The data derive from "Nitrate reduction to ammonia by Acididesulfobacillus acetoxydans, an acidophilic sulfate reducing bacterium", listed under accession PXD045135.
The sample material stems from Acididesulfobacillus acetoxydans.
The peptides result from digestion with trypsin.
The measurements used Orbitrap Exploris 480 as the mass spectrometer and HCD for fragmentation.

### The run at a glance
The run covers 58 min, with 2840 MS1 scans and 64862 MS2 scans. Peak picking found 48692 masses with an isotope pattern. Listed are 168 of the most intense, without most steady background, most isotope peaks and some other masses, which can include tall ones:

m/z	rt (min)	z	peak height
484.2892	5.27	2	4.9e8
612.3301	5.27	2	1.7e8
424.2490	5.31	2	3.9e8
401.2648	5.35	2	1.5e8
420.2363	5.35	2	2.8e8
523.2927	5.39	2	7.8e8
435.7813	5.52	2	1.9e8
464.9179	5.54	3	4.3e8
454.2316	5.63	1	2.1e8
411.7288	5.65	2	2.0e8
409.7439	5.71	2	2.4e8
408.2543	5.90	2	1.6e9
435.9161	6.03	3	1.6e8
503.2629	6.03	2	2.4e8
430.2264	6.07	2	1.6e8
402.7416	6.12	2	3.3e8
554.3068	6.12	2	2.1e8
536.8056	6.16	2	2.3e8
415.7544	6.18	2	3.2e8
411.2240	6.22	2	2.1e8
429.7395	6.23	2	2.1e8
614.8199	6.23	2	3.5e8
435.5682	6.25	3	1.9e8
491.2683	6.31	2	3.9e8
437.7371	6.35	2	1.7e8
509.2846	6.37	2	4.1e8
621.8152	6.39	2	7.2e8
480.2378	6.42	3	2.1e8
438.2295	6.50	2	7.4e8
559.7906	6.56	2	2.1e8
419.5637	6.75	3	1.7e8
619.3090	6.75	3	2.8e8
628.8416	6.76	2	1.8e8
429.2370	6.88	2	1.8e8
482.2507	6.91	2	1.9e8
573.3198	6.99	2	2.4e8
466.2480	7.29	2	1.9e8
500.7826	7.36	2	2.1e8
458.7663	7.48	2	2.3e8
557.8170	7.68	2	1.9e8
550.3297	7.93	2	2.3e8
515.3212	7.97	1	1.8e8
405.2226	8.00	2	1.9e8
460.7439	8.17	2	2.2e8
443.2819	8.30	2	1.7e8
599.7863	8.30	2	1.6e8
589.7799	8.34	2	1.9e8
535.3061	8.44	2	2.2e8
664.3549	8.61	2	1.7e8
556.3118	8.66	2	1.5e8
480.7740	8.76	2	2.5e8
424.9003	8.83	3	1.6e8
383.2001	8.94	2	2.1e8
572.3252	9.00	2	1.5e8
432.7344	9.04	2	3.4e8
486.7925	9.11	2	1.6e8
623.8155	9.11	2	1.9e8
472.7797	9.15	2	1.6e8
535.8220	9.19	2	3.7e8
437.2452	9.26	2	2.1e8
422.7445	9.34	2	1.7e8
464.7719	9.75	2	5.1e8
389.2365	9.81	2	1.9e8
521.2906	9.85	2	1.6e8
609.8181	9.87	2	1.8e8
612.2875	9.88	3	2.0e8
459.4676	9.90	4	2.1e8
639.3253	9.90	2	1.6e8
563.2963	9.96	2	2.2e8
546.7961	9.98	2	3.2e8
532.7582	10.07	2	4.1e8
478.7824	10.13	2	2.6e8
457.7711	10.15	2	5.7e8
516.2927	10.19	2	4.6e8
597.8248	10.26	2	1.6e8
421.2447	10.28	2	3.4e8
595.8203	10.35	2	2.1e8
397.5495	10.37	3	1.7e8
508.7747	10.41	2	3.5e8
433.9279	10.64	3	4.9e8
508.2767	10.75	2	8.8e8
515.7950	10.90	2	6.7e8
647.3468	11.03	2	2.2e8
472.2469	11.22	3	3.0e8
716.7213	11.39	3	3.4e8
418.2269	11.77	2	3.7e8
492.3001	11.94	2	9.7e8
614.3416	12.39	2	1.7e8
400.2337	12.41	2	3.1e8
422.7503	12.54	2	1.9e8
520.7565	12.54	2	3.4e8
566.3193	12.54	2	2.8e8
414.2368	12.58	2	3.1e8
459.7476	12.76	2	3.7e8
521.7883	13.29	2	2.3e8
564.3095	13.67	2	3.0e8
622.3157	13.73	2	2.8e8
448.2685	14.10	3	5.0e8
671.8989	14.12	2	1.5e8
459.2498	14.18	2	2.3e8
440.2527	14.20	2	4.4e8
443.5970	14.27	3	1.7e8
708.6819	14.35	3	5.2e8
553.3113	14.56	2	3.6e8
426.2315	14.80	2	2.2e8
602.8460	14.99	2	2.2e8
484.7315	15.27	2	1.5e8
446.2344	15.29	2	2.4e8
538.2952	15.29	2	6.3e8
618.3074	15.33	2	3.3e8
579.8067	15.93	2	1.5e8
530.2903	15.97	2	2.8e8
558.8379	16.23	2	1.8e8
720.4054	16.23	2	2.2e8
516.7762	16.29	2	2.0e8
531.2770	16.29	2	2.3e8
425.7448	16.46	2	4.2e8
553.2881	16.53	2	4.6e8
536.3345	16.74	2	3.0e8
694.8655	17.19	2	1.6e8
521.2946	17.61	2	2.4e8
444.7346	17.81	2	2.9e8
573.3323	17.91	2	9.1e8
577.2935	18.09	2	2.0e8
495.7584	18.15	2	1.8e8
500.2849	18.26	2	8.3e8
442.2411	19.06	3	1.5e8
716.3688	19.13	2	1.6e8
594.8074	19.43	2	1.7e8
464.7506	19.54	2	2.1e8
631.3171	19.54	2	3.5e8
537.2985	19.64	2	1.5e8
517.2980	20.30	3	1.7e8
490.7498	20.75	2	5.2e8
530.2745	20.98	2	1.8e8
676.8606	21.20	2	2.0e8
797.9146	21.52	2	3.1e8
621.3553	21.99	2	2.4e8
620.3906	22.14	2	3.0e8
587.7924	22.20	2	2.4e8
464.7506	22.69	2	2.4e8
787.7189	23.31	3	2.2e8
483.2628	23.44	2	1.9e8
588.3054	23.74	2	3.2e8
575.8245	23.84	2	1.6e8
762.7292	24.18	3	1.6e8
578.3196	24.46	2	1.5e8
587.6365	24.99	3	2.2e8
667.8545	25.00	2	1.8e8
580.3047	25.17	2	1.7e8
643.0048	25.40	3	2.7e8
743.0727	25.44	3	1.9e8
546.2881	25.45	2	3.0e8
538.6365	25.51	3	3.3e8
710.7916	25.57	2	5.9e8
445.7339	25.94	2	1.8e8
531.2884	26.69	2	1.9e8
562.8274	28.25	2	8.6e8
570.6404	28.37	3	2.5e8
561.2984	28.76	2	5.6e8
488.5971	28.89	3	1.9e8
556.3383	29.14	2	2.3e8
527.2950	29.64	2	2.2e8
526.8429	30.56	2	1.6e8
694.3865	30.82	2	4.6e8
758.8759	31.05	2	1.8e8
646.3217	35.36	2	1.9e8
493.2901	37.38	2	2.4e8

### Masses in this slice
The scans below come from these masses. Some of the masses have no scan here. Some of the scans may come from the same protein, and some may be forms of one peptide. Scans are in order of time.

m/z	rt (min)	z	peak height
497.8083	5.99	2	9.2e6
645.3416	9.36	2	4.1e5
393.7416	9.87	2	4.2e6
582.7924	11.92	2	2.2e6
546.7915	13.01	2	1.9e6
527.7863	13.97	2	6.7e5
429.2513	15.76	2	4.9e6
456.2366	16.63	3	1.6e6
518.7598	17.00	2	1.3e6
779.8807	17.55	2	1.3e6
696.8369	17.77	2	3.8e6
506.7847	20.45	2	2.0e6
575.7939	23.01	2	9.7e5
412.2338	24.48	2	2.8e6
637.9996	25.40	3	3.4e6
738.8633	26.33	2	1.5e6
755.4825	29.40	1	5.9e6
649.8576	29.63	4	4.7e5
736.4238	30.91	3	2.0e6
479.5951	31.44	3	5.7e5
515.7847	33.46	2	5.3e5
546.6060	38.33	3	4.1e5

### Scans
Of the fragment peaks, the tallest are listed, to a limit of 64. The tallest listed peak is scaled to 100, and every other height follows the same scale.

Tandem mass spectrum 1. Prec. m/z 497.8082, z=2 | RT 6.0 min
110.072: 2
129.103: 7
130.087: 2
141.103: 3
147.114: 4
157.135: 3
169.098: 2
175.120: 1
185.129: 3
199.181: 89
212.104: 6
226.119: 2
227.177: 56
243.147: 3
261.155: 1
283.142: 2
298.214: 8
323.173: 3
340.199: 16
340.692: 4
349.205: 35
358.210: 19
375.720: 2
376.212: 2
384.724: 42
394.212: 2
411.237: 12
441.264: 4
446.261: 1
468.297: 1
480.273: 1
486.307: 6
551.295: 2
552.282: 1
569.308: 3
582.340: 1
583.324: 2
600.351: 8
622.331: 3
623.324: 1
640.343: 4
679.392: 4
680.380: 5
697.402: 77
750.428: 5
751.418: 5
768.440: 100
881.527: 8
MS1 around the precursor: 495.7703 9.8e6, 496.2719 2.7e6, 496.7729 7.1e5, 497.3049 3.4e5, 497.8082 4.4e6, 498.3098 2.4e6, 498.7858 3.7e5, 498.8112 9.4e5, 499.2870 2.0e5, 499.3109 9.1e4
Annotation: 147.114 is y1 +K, 261.155 is y2 +N, 358.210 is y3 +P, 486.307 is y4 +K, 600.351 is y5 +N, 697.402 is y6 +P, 349.205 is y6++, 768.440 is y7 +A, 384.724 is y7++, 881.527 is y8 +I, 441.264 is y8++, 227.177 is b2 +LI, 298.214 is b3 +A, 129.103 is y1-H2O, 130.087 is y1-NH3, 243.147 is y2-H2O, 340.199 is y3-H2O, 468.297 is y4-H2O, 583.324 is y5-NH3, 680.380 is y6-NH3, 340.692 is y6-NH3++, 751.418 is y7-NH3, 376.212 is y7-NH3++, 199.181 is a2, 141.103 is AP-CO internal, 157.135 is IA-CO internal, 169.098 is AP internal, 185.129 is IA internal, 212.104 is PN internal, 283.142 is APN internal, 411.237 is APNK internal, 551.295 is PNKPN internal
Peptide call: LIAPNKPNK
ID confidence: very high
Protein: NADH-quinone oxidoreductase subunit A (nuoA, A0A8S0WQL3)

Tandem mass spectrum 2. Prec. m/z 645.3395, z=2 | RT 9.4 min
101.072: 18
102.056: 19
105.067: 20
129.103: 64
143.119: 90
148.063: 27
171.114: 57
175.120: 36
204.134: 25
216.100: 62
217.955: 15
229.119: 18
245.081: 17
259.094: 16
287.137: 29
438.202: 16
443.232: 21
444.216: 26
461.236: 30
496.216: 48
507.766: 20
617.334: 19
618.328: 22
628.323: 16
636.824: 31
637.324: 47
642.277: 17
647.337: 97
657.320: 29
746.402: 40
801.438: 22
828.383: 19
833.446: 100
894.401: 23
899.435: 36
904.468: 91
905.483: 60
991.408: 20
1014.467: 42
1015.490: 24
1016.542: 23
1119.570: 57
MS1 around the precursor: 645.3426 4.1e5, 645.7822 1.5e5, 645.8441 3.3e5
Annotation: 204.134 is y2 +GK, 461.236 is y4 +QE, 647.337 is y6 +SV, 746.402 is y7 +V, 833.446 is y8 +S, 904.468 is y9 +A, 1119.570 is y11 +SQ, 171.114 is b2 +AV, 129.103 is y1-H2O, 443.232 is y4-H2O, 444.216 is y4-NH3, 1015.490 is y10-NH3, 507.766 is y10-H2O++, 143.119 is a2, 636.824 is prec-NH3++, 216.100 is SQ internal, 287.137 is SQA internal, 101.072 is immonium Q, 102.056 is immonium E, 637.324 is prec-NH3++ isotope
Peptide call: AVSQASVSVQEGK
ID confidence: very high
Protein: Glutamate-ammonia ligase (DEACI_1898, A0A8S0WND1)

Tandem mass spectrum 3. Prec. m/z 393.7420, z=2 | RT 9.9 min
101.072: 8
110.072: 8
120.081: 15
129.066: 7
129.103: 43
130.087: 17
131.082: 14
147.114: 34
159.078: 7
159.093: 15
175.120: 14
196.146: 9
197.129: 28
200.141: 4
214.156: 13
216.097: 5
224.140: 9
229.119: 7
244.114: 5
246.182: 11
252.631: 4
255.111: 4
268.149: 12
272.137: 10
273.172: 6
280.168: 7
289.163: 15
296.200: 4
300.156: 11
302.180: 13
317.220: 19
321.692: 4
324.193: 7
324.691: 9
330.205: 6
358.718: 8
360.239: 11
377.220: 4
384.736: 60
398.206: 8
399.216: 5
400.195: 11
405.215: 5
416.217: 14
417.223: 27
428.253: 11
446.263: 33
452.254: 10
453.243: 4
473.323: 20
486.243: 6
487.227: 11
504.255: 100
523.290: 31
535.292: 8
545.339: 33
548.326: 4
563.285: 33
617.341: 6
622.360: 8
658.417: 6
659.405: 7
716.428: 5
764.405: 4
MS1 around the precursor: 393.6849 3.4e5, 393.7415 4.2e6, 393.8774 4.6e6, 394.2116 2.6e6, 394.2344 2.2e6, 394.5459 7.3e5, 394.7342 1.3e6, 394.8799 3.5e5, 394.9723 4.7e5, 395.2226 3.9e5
Annotation: 147.114 is y1 +K, 246.182 is y2 +V, 317.220 is y3 +A, 446.263 is y4 +E, 273.172 is y5++ +V, 658.417 is y6 +L, 129.103 is y1-H2O, 130.087 is y1-NH3, 428.253 is y4-H2O, 224.140 is b2-H2O, 324.193 is b3-NH3, 452.254 is b4-H2O, 523.290 is b5-H2O, 622.360 is b6-H2O, 101.072 is a1, 214.156 is a2, 384.736 is prec-H2O++, 300.156 is VEA internal
Peptide call: QLVEAVK
ID confidence: high
Next best: QIVEAVK [very low]
Protein: ABC transporter (DEACI_1023, A0A8S0X3U3)
Probable second peptide in the scan: AGWLGRK [z=2] - 129.066 is b2, 360.239 is y3, 473.323 is y4, 659.405 is y5, 716.428 is y6

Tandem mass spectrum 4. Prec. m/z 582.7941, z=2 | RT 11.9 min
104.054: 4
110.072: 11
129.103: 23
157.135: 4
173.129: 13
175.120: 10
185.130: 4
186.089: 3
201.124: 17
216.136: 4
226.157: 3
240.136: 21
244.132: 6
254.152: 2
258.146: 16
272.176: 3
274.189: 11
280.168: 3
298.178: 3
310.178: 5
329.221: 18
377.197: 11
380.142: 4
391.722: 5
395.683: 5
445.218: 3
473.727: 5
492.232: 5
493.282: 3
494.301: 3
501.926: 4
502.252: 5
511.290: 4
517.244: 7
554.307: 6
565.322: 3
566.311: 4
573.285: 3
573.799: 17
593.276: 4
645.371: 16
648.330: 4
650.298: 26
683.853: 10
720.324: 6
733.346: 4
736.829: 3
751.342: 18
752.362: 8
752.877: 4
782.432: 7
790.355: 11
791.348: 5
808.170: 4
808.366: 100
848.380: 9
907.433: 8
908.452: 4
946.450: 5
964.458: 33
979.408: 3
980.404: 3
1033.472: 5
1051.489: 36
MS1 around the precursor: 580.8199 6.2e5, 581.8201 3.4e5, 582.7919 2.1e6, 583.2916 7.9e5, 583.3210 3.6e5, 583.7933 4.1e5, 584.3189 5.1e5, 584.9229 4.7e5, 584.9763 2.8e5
Annotation: 175.120 is y1 +R, 377.197 is y3 +AM, 593.276 is y5 +TD, 650.298 is y6 +G, 751.342 is y7 +T, 808.366 is y8 +G, 907.433 is y9 +V, 964.458 is y10 +G, 1051.489 is y11 +S, 201.124 is b2 +IS, 258.146 is b3 +G, 790.355 is y8-H2O, 395.683 is y8-H2O++, 445.218 is y9-H2O++, 946.450 is y10-H2O, 473.727 is y10-H2O++, 1033.472 is y11-H2O, 517.244 is y11-H2O++, 240.136 is b3-H2O, 173.129 is a2, 244.132 is SGV internal, 104.054 is immonium M
Peptide call: ISGVGTGTDAMR
ID confidence: very high
Protein: propanoyl-CoA C-acyltransferase (DEACI_1320, A0A8S0XVX5)

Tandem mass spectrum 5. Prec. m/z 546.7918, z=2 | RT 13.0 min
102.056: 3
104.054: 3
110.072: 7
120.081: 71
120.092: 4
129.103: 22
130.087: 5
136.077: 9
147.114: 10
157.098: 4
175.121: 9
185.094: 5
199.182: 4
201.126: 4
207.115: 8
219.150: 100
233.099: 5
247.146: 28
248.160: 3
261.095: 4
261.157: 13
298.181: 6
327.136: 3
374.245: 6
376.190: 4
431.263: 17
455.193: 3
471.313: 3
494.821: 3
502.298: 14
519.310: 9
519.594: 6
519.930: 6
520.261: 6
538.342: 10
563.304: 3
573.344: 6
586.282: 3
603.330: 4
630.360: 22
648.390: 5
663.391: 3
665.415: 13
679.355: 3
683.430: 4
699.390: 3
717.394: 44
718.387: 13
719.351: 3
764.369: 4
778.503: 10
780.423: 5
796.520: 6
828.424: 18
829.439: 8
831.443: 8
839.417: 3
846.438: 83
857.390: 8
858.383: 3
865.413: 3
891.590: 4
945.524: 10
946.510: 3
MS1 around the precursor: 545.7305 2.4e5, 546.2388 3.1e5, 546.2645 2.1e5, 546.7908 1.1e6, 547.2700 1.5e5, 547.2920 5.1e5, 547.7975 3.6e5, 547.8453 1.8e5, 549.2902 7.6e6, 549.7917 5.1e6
Annotation: 147.114 is y1 +K, 261.157 is y3 +GG, 374.245 is y4 +L, 431.263 is y5 +G, 502.298 is y6 +A, 573.344 is y7 +A, 630.360 is y8 +G, 717.394 is y9 +S, 846.438 is y10 +E, 247.146 is b2 +FV, 376.190 is b3 +E, 719.351 is b8, 129.103 is y1-H2O, 130.087 is y1-NH3, 699.390 is y9-H2O, 828.424 is y10-H2O, 219.150 is a2, 102.056 is immonium E, 120.081 is immonium F
Peptide call: FVESGAAGLGGK
ID confidence: very high
Protein: propanoyl-CoA C-acyltransferase (DEACI_1320, A0A8S0XVX5)

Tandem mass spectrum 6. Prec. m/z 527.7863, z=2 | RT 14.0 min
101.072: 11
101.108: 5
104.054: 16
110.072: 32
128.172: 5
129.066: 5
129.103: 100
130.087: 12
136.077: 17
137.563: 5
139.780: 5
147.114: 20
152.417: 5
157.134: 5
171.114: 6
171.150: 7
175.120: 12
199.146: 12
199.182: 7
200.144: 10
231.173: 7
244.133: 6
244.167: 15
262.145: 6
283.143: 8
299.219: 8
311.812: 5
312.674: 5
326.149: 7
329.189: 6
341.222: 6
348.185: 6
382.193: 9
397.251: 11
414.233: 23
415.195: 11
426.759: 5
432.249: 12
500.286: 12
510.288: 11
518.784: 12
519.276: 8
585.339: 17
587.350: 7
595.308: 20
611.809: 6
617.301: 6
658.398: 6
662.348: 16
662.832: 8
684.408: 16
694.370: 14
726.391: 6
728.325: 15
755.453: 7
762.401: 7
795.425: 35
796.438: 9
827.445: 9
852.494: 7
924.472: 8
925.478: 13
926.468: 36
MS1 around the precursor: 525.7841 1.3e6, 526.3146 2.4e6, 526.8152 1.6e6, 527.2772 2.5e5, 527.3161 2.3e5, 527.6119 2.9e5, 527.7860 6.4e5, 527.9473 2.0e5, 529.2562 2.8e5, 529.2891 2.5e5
Annotation: 147.114 is y1 +K, 432.249 is y4 +GLD, 595.308 is y5 +Y, 694.370 is y6 +V, 795.425 is y7 +T, 926.468 is y8 +M, 129.103 is y1-H2O, 130.087 is y1-NH3, 244.133 is y2-H2O, 414.233 is y4-H2O, 101.108 is a1, 518.784 is prec-H2O++, 519.276 is prec-NH3++, 104.054 is immonium M, 136.077 is immonium Y
Peptide call: KMTVYGLDK
ID confidence: very high
Protein: Substrate binding domain of ABC-type glycine betaine transport system (DEACI_1612, A0A8S0X251)
Probable second peptide in the scan: MLHMSQPAVSTHIK [z=3] - 382.193 is b3, 585.339 is y5, 684.408 is y6, 728.325 is b6, 852.494 is y8

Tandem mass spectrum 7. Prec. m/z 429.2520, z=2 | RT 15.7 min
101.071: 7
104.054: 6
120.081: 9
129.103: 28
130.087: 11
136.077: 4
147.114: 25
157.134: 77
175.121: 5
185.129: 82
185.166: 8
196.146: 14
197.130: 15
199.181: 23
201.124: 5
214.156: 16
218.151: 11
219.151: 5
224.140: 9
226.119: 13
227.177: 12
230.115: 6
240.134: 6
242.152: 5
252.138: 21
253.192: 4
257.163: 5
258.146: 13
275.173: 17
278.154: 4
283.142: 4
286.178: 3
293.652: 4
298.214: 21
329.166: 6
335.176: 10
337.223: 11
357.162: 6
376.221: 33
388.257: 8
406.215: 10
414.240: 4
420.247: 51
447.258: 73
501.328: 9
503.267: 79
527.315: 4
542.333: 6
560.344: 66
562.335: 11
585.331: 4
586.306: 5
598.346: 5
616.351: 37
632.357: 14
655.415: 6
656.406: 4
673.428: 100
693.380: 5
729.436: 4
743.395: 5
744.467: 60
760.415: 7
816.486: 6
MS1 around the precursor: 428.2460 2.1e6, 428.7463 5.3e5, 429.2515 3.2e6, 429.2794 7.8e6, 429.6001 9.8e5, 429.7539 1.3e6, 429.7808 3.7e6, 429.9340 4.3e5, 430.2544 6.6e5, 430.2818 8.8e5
Annotation: 147.114 is y1 +K, 278.154 is y2 +M, 335.176 is y3 +G, 406.215 is y4 +A, 503.267 is y5 +P, 252.138 is y5++, 616.351 is y6 +L, 729.436 is y7 +I, 242.152 is b2 +QI, 129.103 is y1-H2O, 130.087 is y1-NH3, 224.140 is b2-H2O, 337.223 is b3-H2O, 562.335 is b6-H2O, 693.380 is b7-H2O, 101.071 is a1, 214.156 is a2, 420.247 is prec-H2O++, 226.119 is PAG internal, 357.162 is PAGM internal, 104.054 is immonium M
Peptide call: QILPAGMK
ID confidence: very high
Protein: Glutamate-ammonia ligase (DEACI_1898, A0A8S0WND1)
Probable second peptide in the scan: LALIATQK [z=2] - 185.129 is b2, 275.173 is y2, 298.214 is b3, 376.221 is y3, 447.258 is y4, 560.344 is y5, 673.428 is y6, 744.467 is y7

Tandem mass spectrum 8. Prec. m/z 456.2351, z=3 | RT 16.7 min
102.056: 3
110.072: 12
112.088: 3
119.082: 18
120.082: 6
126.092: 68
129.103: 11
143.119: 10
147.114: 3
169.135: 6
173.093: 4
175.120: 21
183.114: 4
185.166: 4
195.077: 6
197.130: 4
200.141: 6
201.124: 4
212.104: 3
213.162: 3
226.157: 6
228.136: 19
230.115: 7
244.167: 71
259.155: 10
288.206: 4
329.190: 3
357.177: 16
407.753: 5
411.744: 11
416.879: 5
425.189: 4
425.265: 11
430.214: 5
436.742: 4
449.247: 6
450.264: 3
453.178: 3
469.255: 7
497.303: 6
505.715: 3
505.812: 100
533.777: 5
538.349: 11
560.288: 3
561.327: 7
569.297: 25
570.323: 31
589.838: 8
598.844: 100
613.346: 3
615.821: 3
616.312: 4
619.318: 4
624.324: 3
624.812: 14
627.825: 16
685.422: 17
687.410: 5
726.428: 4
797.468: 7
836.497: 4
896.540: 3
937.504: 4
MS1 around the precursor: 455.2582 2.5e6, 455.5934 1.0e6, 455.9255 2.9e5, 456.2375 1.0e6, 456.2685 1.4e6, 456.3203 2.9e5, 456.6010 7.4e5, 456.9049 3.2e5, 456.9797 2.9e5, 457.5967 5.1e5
Annotation: 175.120 is y1 +R, 288.206 is y2 +L, 425.265 is y3 +H, 538.349 is y4 +L, 685.422 is y5 +F, 411.744 is y6++ +H, 937.504 is y7 +D, 469.255 is y7++, 533.777 is y8++ +E, 569.297 is y9++ +A, 230.115 is b2 +TQ, 560.288 is y9-H2O++, 624.324 is y10-H2O++, 624.812 is y10-NH3++, 212.104 is b2-H2O, 453.178 is AEDH internal, 102.056 is immonium E, 110.072 is immonium H, 112.088 is immonium R-NH3, 120.082 is immonium F
Peptide call: TQAEDHFLHLR
ID confidence: very high
Protein: ABC transporter (DEACI_1023, A0A8S0X3U3)

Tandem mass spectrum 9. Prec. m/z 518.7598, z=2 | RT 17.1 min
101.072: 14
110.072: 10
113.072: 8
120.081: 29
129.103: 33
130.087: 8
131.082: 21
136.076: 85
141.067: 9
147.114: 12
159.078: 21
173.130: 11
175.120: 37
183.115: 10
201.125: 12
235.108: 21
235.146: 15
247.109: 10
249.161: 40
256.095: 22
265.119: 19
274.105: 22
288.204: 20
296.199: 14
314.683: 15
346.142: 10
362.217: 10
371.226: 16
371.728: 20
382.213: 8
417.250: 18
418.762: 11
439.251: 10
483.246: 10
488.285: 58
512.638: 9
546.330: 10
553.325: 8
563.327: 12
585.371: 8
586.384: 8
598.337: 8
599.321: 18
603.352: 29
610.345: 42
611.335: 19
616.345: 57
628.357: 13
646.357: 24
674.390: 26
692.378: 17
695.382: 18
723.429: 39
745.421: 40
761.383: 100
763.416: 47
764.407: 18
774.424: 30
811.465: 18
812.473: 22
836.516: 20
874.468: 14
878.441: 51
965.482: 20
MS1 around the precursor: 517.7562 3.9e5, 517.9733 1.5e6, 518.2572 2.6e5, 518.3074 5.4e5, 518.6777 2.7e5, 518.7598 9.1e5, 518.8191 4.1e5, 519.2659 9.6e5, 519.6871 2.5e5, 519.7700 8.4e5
Annotation: 175.120 is y1 +R, 288.204 is y2 +L, 417.250 is y3 +E, 488.285 is y4 +A, 616.345 is y5 +Q, 763.416 is y6 +F, 382.213 is y6++, 878.441 is y7 +D, 965.482 is y8 +S, 483.246 is y8++, 159.078 is b2 +AS, 274.105 is b3 +D, 598.337 is y5-H2O, 599.321 is y5-NH3, 141.067 is b2-H2O, 256.095 is b3-H2O, 131.082 is a2, 101.072 is immonium Q, 120.081 is immonium F
Peptide call: ASDFQAELR
ID confidence: very high
Protein: Glutamate-ammonia ligase (DEACI_1898, A0A8S0WND1)
Probable second peptide in the scan: VTILGHLQR [z=2] - 201.125 is b2, 553.325 is y4, 610.345 is y5, 723.429 is y6, 836.516 is y7

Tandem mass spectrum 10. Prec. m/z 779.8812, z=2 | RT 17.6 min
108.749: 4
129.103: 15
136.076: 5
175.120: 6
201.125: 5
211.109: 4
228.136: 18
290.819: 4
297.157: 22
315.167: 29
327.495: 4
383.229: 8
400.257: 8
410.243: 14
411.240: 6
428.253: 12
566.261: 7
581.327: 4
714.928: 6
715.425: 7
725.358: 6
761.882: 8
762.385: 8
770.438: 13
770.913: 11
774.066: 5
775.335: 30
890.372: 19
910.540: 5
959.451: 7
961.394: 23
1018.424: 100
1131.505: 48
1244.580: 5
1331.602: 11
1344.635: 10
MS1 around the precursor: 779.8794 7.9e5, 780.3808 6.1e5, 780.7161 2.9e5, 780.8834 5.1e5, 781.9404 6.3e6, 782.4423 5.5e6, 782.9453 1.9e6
Annotation: 775.335 is y8, 890.372 is y9 +D, 961.394 is y10 +A, 1018.424 is y11 +G, 1131.505 is y12 +L, 566.261 is y12++, 1244.580 is y13 +L, 1331.602 is y14 +S, 228.136 is b2 +LN, 315.167 is b3 +S, 428.253 is b4 +L, 211.109 is b2-NH3, 297.157 is b3-H2O, 410.243 is b4-H2O, 581.327 is b6-NH3, 400.257 is a4, 201.125 is SL internal
Peptide call: LNSLLGADGNEEGGRG
ID confidence: high
Protein: HotDog domain protein (DEACI_2640, A0A8S0WZJ6)

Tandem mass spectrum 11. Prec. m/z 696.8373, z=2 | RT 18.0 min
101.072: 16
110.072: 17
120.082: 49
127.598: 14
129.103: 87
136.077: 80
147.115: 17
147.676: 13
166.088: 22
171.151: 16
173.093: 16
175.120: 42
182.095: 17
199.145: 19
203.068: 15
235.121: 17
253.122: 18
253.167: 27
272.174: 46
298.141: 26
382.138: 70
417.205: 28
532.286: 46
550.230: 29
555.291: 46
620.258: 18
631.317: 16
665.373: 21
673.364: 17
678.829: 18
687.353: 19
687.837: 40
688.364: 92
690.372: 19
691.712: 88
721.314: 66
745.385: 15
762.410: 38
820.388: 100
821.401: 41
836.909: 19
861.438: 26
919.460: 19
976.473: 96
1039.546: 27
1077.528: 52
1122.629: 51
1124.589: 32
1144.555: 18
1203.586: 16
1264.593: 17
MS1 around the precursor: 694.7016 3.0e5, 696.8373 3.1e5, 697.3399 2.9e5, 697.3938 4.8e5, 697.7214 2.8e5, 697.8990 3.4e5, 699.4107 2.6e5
Annotation: 175.120 is y1 +R, 620.258 is y5, 721.314 is y6 +T, 820.388 is y7 +V, 919.460 is y8 +V, 976.473 is y9 +G, 1077.528 is y10 +T, 203.068 is b2 +DS, 417.205 is b4 +LT, 298.141 is b3-H2O, 555.291 is b6-H2O, 687.837 is prec-H2O++
Peptide call: DSLTGVVTNDESR
ID confidence: very high
Protein: 4Fe-4S ferredoxin iron-sulfur binding domain protein (DEACI_1342, A0A8S0W7F2)

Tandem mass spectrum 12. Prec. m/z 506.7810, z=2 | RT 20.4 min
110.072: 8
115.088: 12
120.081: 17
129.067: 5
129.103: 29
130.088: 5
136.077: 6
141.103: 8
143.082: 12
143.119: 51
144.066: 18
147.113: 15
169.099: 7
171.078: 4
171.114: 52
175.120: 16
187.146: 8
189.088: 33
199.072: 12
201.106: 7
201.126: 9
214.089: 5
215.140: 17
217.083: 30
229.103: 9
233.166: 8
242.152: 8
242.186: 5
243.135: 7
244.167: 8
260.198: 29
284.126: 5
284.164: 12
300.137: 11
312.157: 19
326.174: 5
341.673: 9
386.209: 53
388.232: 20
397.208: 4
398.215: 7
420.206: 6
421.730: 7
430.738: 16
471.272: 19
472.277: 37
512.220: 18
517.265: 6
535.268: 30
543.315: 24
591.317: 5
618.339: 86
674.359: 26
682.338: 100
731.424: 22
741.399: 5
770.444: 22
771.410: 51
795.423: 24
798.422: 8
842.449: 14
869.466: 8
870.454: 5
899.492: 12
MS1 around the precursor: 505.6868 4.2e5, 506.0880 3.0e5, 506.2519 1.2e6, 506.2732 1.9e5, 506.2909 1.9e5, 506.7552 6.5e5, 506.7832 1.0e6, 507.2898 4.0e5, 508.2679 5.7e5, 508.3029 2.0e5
Annotation: 147.113 is y1 +K, 260.198 is y2 +L, 472.277 is y4 +PD, 543.315 is y5 +A, 674.359 is y6 +M, 771.410 is y7 +P, 386.209 is y7++, 842.449 is y8 +A, 421.730 is y8++, 171.114 is b2 +GI, 242.152 is b3 +A, 129.103 is y1-H2O, 130.088 is y1-NH3, 242.186 is y2-H2O, 143.119 is a2, 284.126 is APD internal, 300.137 is APM internal, 326.174 is PDL internal, 397.208 is APDL internal, 512.220 is PMAPD internal
Peptide call: GIAPMAPDLK
ID confidence: very high
Protein: Substrate binding domain of ABC-type glycine betaine transport system (DEACI_1612, A0A8S0X251)
Probable second peptide in the scan: DTIFM[Oxidation]NVR [z=2] - 175.120 is y1, 217.083 is b2, 388.232 is y3, 535.268 is y4, 682.338 is y5, 795.423 is y6

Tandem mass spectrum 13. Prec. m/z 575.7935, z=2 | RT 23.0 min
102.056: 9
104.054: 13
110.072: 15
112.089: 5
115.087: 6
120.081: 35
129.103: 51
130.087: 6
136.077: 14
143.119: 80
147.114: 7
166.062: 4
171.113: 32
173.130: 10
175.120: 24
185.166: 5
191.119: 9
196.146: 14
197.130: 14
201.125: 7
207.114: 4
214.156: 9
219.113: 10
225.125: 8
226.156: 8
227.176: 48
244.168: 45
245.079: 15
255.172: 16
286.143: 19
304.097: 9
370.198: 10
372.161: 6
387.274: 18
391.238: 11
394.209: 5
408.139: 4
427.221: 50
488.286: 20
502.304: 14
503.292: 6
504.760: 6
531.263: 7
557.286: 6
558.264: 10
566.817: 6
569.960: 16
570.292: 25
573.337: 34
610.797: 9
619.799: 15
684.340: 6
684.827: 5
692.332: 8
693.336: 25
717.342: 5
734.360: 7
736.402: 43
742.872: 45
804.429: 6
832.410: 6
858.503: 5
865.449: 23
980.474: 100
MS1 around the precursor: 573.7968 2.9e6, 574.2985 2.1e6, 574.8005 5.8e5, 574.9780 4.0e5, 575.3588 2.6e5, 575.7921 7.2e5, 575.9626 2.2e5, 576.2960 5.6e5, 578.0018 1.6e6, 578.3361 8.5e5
Annotation: 175.120 is y1 +R, 387.274 is y3 +VL, 502.304 is y4 +D, 573.337 is y5 +A, 736.402 is y6 +Y, 865.449 is y7 +E, 980.474 is y8 +D, 171.113 is b2 +AV, 286.143 is b3 +D, 531.263 is y9-H2O++, 143.119 is a2, 408.139 is DEY internal, 102.056 is immonium E, 112.089 is immonium R-NH3, 136.077 is immonium Y
Peptide call: AVDEYADVLR
ID confidence: very high
Protein: Glutamate-ammonia ligase (DEACI_1898, A0A8S0WND1)

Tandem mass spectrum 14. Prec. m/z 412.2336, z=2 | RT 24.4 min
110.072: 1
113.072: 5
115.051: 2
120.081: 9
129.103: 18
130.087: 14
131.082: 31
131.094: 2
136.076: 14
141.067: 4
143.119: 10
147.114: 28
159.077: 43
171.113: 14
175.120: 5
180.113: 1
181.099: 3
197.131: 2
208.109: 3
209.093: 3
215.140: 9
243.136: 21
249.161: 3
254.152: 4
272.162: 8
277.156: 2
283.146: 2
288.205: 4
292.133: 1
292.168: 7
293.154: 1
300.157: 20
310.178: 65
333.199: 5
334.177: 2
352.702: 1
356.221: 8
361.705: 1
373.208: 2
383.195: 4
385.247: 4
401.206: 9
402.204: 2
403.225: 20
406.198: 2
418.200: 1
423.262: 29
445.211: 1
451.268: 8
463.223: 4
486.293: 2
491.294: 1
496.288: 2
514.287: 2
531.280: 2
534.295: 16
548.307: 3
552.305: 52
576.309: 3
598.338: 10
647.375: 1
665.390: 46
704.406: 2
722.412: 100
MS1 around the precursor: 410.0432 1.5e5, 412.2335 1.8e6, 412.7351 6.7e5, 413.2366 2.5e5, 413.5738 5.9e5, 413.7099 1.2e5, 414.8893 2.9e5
Annotation: 147.114 is y1 +K, 552.305 is y4 +LYE, 722.412 is y6 +VA, 272.162 is b3 +TVA, 385.247 is b4 +L, 548.307 is b5 +Y, 129.103 is y1-H2O, 130.087 is y1-NH3, 534.295 is y4-H2O, 704.406 is y6-H2O, 352.702 is y6-H2O++, 254.152 is b3-H2O, 403.225 is prec-H2O++, 406.198 is LYE internal, 136.076 is immonium Y
Peptide call: TVALYEK
ID confidence: low
Protein: Glutamate-ammonia ligase (DEACI_1898, A0A8S0WND1), if the peptide is right

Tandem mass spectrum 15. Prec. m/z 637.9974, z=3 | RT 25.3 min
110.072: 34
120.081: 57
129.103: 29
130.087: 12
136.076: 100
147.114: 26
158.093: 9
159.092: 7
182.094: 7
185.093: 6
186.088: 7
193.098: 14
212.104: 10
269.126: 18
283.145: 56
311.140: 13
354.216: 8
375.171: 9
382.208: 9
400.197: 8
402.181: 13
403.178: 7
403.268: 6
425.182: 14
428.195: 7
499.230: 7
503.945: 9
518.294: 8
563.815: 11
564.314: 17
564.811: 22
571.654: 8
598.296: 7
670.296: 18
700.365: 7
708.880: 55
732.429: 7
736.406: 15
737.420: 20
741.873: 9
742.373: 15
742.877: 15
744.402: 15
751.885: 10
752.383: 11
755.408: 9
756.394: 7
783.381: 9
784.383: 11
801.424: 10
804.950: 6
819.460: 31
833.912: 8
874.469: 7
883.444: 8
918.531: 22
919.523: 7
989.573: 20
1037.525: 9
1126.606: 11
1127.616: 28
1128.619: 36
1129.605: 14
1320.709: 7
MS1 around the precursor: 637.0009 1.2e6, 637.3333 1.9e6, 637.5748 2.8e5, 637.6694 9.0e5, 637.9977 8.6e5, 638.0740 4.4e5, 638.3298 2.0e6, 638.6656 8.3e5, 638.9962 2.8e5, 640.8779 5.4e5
Annotation: 147.114 is y1 +K, 403.268 is y3 +QK, 518.294 is y4 +D, 732.429 is y6 +TI, 819.460 is y7 +S, 918.531 is y8 +V, 989.573 is y9 +A, 708.880 is y13++, 744.402 is y14++ +A, 801.424 is y15++ +N, 311.140 is b2 +FY, 425.182 is b3 +N, 883.444 is b16++, 129.103 is y1-H2O, 130.087 is y1-NH3, 700.365 is y13-NH3++, 283.145 is a2, 158.093 is NA-CO internal, 185.093 is PS internal, 186.088 is NA internal, 402.181 is SGWA internal, 428.195 is PSGW internal, 499.230 is PSGWA internal, 120.081 is immonium F, 136.076 is immonium Y, 159.092 is immonium W
Peptide call: FYNAPSGWAVSTIDQKK
ID confidence: very high
Protein: Substrate binding domain of ABC-type glycine betaine transport system (DEACI_1612, A0A8S0X251)

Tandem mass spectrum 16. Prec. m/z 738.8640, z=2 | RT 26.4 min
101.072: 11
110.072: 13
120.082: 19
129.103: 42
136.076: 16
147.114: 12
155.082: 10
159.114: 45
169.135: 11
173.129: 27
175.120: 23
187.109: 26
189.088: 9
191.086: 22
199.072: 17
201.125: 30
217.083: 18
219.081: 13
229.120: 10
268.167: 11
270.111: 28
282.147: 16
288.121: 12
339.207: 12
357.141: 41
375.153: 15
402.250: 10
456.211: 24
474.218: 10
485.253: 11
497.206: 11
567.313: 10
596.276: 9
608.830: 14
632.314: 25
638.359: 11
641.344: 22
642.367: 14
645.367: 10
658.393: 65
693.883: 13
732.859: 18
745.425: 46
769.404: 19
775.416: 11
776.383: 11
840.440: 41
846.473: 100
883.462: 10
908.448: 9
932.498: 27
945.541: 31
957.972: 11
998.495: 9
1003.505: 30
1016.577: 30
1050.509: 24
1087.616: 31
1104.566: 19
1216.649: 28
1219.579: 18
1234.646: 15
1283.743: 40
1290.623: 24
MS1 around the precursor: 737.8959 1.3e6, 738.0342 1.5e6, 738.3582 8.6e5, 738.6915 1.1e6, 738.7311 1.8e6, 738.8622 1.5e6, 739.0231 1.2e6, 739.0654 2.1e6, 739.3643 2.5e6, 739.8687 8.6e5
Annotation: 175.120 is y1 +R, 485.253 is y3 +FY, 641.344 is y5 +GV, 769.404 is y6 +Q, 840.440 is y7 +A, 1003.505 is y8 +Y, 1219.579 is y10 +DT, 1290.623 is y11 +A, 187.109 is b2 +SV, 474.218 is b5 +ADT, 456.211 is b5-H2O, 159.114 is a2, 270.111 is ADT-H2O internal, 288.121 is ADT internal, 101.072 is immonium Q, 120.082 is immonium F, 136.076 is immonium Y
Peptide call: SVADTYAQGVFYR
ID confidence: very high
Protein: Glutamate-ammonia ligase (DEACI_1898, A0A8S0WND1)

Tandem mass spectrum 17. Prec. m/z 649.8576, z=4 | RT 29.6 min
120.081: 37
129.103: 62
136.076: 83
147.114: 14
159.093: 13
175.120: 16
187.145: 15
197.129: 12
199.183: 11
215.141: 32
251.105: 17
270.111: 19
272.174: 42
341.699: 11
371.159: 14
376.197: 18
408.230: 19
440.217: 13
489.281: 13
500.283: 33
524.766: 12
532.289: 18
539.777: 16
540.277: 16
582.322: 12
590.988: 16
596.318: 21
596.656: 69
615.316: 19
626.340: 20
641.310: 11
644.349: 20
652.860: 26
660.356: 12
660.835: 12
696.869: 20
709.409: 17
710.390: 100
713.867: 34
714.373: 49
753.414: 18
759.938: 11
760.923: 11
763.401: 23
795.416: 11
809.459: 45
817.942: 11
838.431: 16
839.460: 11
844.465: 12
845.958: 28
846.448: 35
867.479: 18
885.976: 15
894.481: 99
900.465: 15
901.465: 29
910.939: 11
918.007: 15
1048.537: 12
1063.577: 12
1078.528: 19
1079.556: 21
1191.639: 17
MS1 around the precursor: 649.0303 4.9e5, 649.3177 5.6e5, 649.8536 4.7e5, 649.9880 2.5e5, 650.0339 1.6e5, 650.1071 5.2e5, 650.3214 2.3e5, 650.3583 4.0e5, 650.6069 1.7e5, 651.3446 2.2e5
Annotation: 175.120 is y1 +R, 376.197 is y3 +SN, 489.281 is y4 +I, 626.340 is y5 +H, 763.401 is y6 +H, 1191.639 is y10, 596.318 is y10++, 652.860 is y11++ +L, 709.409 is y12++ +L, 845.958 is y15++ +GDT, 894.481 is y16++ +P, 596.656 is y16+++, 582.322 is b6, 710.390 is b7 +Q, 809.459 is b8 +V, 539.777 is b11++ +PGD, 759.938 is b15++, 644.349 is y11-NH3++, 885.976 is y16-NH3++, 270.111 is PGD internal, 371.159 is PGDT internal, 440.217 is PDQV internal, 540.277 is b11++ isotope
Peptide call: AGLKPDQVPGDTLLLSLDHHISNR
ID confidence: very high
Protein: Alanine-tRNA ligase (DEACI_0961, A0A8S0XCJ8)

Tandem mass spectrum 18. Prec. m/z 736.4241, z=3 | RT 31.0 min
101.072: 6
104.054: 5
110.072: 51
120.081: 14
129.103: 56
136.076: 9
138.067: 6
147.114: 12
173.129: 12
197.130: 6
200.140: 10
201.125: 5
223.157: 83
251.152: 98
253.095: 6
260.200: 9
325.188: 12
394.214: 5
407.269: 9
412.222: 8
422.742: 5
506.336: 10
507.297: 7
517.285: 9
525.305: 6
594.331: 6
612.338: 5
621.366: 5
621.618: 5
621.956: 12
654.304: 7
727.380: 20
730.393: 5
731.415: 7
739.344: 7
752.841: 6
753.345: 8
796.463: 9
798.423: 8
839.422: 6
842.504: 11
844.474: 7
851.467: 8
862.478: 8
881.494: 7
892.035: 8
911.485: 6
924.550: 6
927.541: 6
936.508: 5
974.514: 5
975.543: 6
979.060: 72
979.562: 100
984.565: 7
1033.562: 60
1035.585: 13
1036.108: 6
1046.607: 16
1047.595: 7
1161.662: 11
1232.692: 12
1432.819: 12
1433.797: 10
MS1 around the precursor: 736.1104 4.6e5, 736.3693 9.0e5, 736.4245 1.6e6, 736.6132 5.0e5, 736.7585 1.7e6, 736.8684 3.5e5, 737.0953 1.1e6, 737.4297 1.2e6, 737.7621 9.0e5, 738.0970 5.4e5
Annotation: 147.114 is y1 +K, 260.200 is y2 +L, 407.269 is y3 +F, 506.336 is y4 +V, 621.366 is y5 +D, 936.508 is y8 +SLD, 1033.562 is y9 +P, 517.285 is y9++, 1161.662 is y10 +K, 1232.692 is y11 +A, 1432.819 is y13 +SL, 979.060 is y18++, 251.152 is b2 +HL, 862.478 is b8, 1046.607 is b10 +LA, 851.467 is b16++, 129.103 is y1-H2O, 844.474 is b8-H2O, 422.742 is b8-H2O++, 223.157 is a2, 173.129 is SI-CO internal, 197.130 is PV internal, 200.140 is AK internal, 201.125 is SI internal, 325.188 is PVQ internal, 412.222 is PVQS internal, 525.305 is PVQSI internal, 612.338 is PVQSIS internal, 101.072 is immonium Q, 110.072 is immonium H, 120.081 is immonium F, 979.562 is y18++ isotope
Peptide call: HLPVQSISLAKPSLDDVFLK
ID confidence: very high
Protein: ABC transporter (DEACI_1023, A0A8S0X3U3)

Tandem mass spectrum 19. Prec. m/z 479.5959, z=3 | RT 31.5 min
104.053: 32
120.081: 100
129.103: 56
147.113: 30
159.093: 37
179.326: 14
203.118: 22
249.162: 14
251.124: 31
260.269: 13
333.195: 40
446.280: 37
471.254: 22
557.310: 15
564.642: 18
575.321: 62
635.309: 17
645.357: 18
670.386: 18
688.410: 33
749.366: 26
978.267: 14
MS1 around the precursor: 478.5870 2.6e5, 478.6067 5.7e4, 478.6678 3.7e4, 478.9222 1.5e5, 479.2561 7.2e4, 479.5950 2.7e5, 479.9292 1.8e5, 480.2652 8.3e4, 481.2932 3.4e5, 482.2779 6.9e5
Annotation: 147.113 is y1 +K, 333.195 is y2 +W, 446.280 is y3 +L, 575.321 is y4 +E, 688.410 is y5 +I, 645.357 is y10++, 749.366 is b6, 129.103 is y1-H2O, 557.310 is y4-H2O, 670.386 is y5-H2O, 251.124 is a2, 104.053 is immonium M, 120.081 is immonium F, 159.093 is immonium W
Peptide call: FMKDLNIELWK
ID confidence: very high
Protein: Glutamate-ammonia ligase (DEACI_1898, A0A8S0WND1)

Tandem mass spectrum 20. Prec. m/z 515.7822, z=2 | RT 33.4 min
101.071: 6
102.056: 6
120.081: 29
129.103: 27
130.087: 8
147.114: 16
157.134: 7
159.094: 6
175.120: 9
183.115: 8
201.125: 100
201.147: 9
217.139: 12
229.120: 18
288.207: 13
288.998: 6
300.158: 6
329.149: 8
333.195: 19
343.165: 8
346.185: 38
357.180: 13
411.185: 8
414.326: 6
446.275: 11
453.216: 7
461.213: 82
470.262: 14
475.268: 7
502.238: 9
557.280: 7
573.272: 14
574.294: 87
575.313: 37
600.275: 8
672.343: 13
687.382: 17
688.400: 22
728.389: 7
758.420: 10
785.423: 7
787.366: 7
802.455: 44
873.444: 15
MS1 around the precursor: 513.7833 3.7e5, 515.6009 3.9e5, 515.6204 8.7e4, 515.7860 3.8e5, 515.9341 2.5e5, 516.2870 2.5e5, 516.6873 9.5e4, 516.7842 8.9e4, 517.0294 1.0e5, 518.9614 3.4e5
Relative to scan 19, the neutral mass is about 406.22 Da lighter. Recurring here: that scan's y1, y2, y3, y4 and y5.
Annotation: 147.114 is y1 +K, 333.195 is y2 +W, 446.275 is y3 +L, 575.313 is y4 +E, 688.400 is y5 +I, 802.455 is y6 +N, 229.120 is b2 +DL, 343.165 is b3 +N, 129.103 is y1-H2O, 130.087 is y1-NH3, 785.423 is y6-NH3, 201.125 is a2, 357.180 is NIE internal, 470.262 is LNIE internal, 102.056 is immonium E, 159.094 is immonium W
Peptide call: DLNIELWK
ID confidence: very high
Protein: Glutamate-ammonia ligase (DEACI_1898, A0A8S0WND1)
Probable second peptide in the scan: MLQEAVDALIDNGR [z=3] - 175.120 is y1, 346.185 is y3, 461.213 is y4, 502.238 is b4, 573.272 is b5, 574.294 is y5, 672.343 is b6, 687.382 is y6, 758.420 is y7, 787.366 is b7, 873.444 is y8

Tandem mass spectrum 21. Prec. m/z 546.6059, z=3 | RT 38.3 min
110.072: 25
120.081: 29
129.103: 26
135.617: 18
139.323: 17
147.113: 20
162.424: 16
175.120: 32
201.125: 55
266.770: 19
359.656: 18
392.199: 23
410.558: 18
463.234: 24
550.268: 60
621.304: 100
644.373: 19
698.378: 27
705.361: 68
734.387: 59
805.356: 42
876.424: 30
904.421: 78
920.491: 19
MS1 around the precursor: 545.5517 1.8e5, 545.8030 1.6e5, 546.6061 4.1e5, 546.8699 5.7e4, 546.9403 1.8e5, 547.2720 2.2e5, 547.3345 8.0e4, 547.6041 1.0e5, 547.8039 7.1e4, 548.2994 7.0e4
Annotation: no ion series assigned
Peptide call: unassigned

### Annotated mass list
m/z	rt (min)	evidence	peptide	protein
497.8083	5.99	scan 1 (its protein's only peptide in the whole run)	LIAPNKPNK	nuoA (rests on one peptide)
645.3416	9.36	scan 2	AVSQASVSVQEGK	Glutamate-ammonia ligase (A0A8S0WND1)
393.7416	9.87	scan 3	QLVEAVK	ABC transporter (A0A8S0X3U3)
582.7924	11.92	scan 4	ISGVGTGTDAMR	propanoyl-CoA C-acyltransferase (A0A8S0XVX5)
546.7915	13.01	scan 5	FVESGAAGLGGK	propanoyl-CoA C-acyltransferase (A0A8S0XVX5)
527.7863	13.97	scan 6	KMTVYGLDK	Substrate binding domain of ABC-type glycine betaine transport system (A0A8S0X251)
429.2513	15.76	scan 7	QILPAGMK	Glutamate-ammonia ligase (A0A8S0WND1)
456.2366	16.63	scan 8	TQAEDHFLHLR	ABC transporter (A0A8S0X3U3)
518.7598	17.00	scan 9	ASDFQAELR	Glutamate-ammonia ligase (A0A8S0WND1)
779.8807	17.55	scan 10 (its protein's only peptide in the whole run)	LNSLLGADGNEEGGRG	HotDog domain protein (A0A8S0WZJ6) (rests on one peptide)
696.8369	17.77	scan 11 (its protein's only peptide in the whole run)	DSLTGVVTNDESR	4Fe-4S ferredoxin iron-sulfur binding domain protein (A0A8S0W7F2) (rests on one peptide)
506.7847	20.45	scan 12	GIAPMAPDLK	Substrate binding domain of ABC-type glycine betaine transport system (A0A8S0X251)
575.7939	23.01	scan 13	AVDEYADVLR	Glutamate-ammonia ligase (A0A8S0WND1)
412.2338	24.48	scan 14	TVALYEK (only a guess)	Glutamate-ammonia ligase (A0A8S0WND1), if the peptide is right
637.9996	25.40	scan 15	FYNAPSGWAVSTIDQKK	Substrate binding domain of ABC-type glycine betaine transport system (A0A8S0X251)
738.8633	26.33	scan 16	SVADTYAQGVFYR	Glutamate-ammonia ligase (A0A8S0WND1)
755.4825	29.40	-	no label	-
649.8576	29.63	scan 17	AGLKPDQVPGDTLLLSLDHHISNR	Alanine-tRNA ligase (A0A8S0XCJ8)
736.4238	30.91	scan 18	HLPVQSISLAKPSLDDVFLK	ABC transporter (A0A8S0X3U3)
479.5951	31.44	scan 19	FMKDLNIELWK	Glutamate-ammonia ligase (A0A8S0WND1)
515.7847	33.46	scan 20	DLNIELWK	Glutamate-ammonia ligase (A0A8S0WND1)
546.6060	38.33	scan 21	no label	-

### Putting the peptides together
- Scans 2, 7, 9, 13, 16, 19 and 20: 7 peptides of Glutamate-ammonia ligase (DEACI_1898, A0A8S0WND1). These scans cover residues 245-255, 358-367, 484-492, 587-594, 608-620 and 647-659 of its 697 residues. Scan 14 may belong here too.
- Scans 3, 8 and 18: 3 peptides of ABC transporter (DEACI_1023, A0A8S0X3U3). These scans cover residues 24-30, 266-276 and 295-314 of its 327 residues.
- Scans 4 and 5: 2 peptides of propanoyl-CoA C-acyltransferase (DEACI_1320, A0A8S0XVX5). These scans cover residues 237-248 and 333-344 of its 418 residues.
- Scans 6, 12 and 15: 3 peptides of Substrate binding domain of ABC-type glycine betaine transport system (DEACI_1612, A0A8S0X251). These scans cover residues 143-152 and 175-199 of its 346 residues.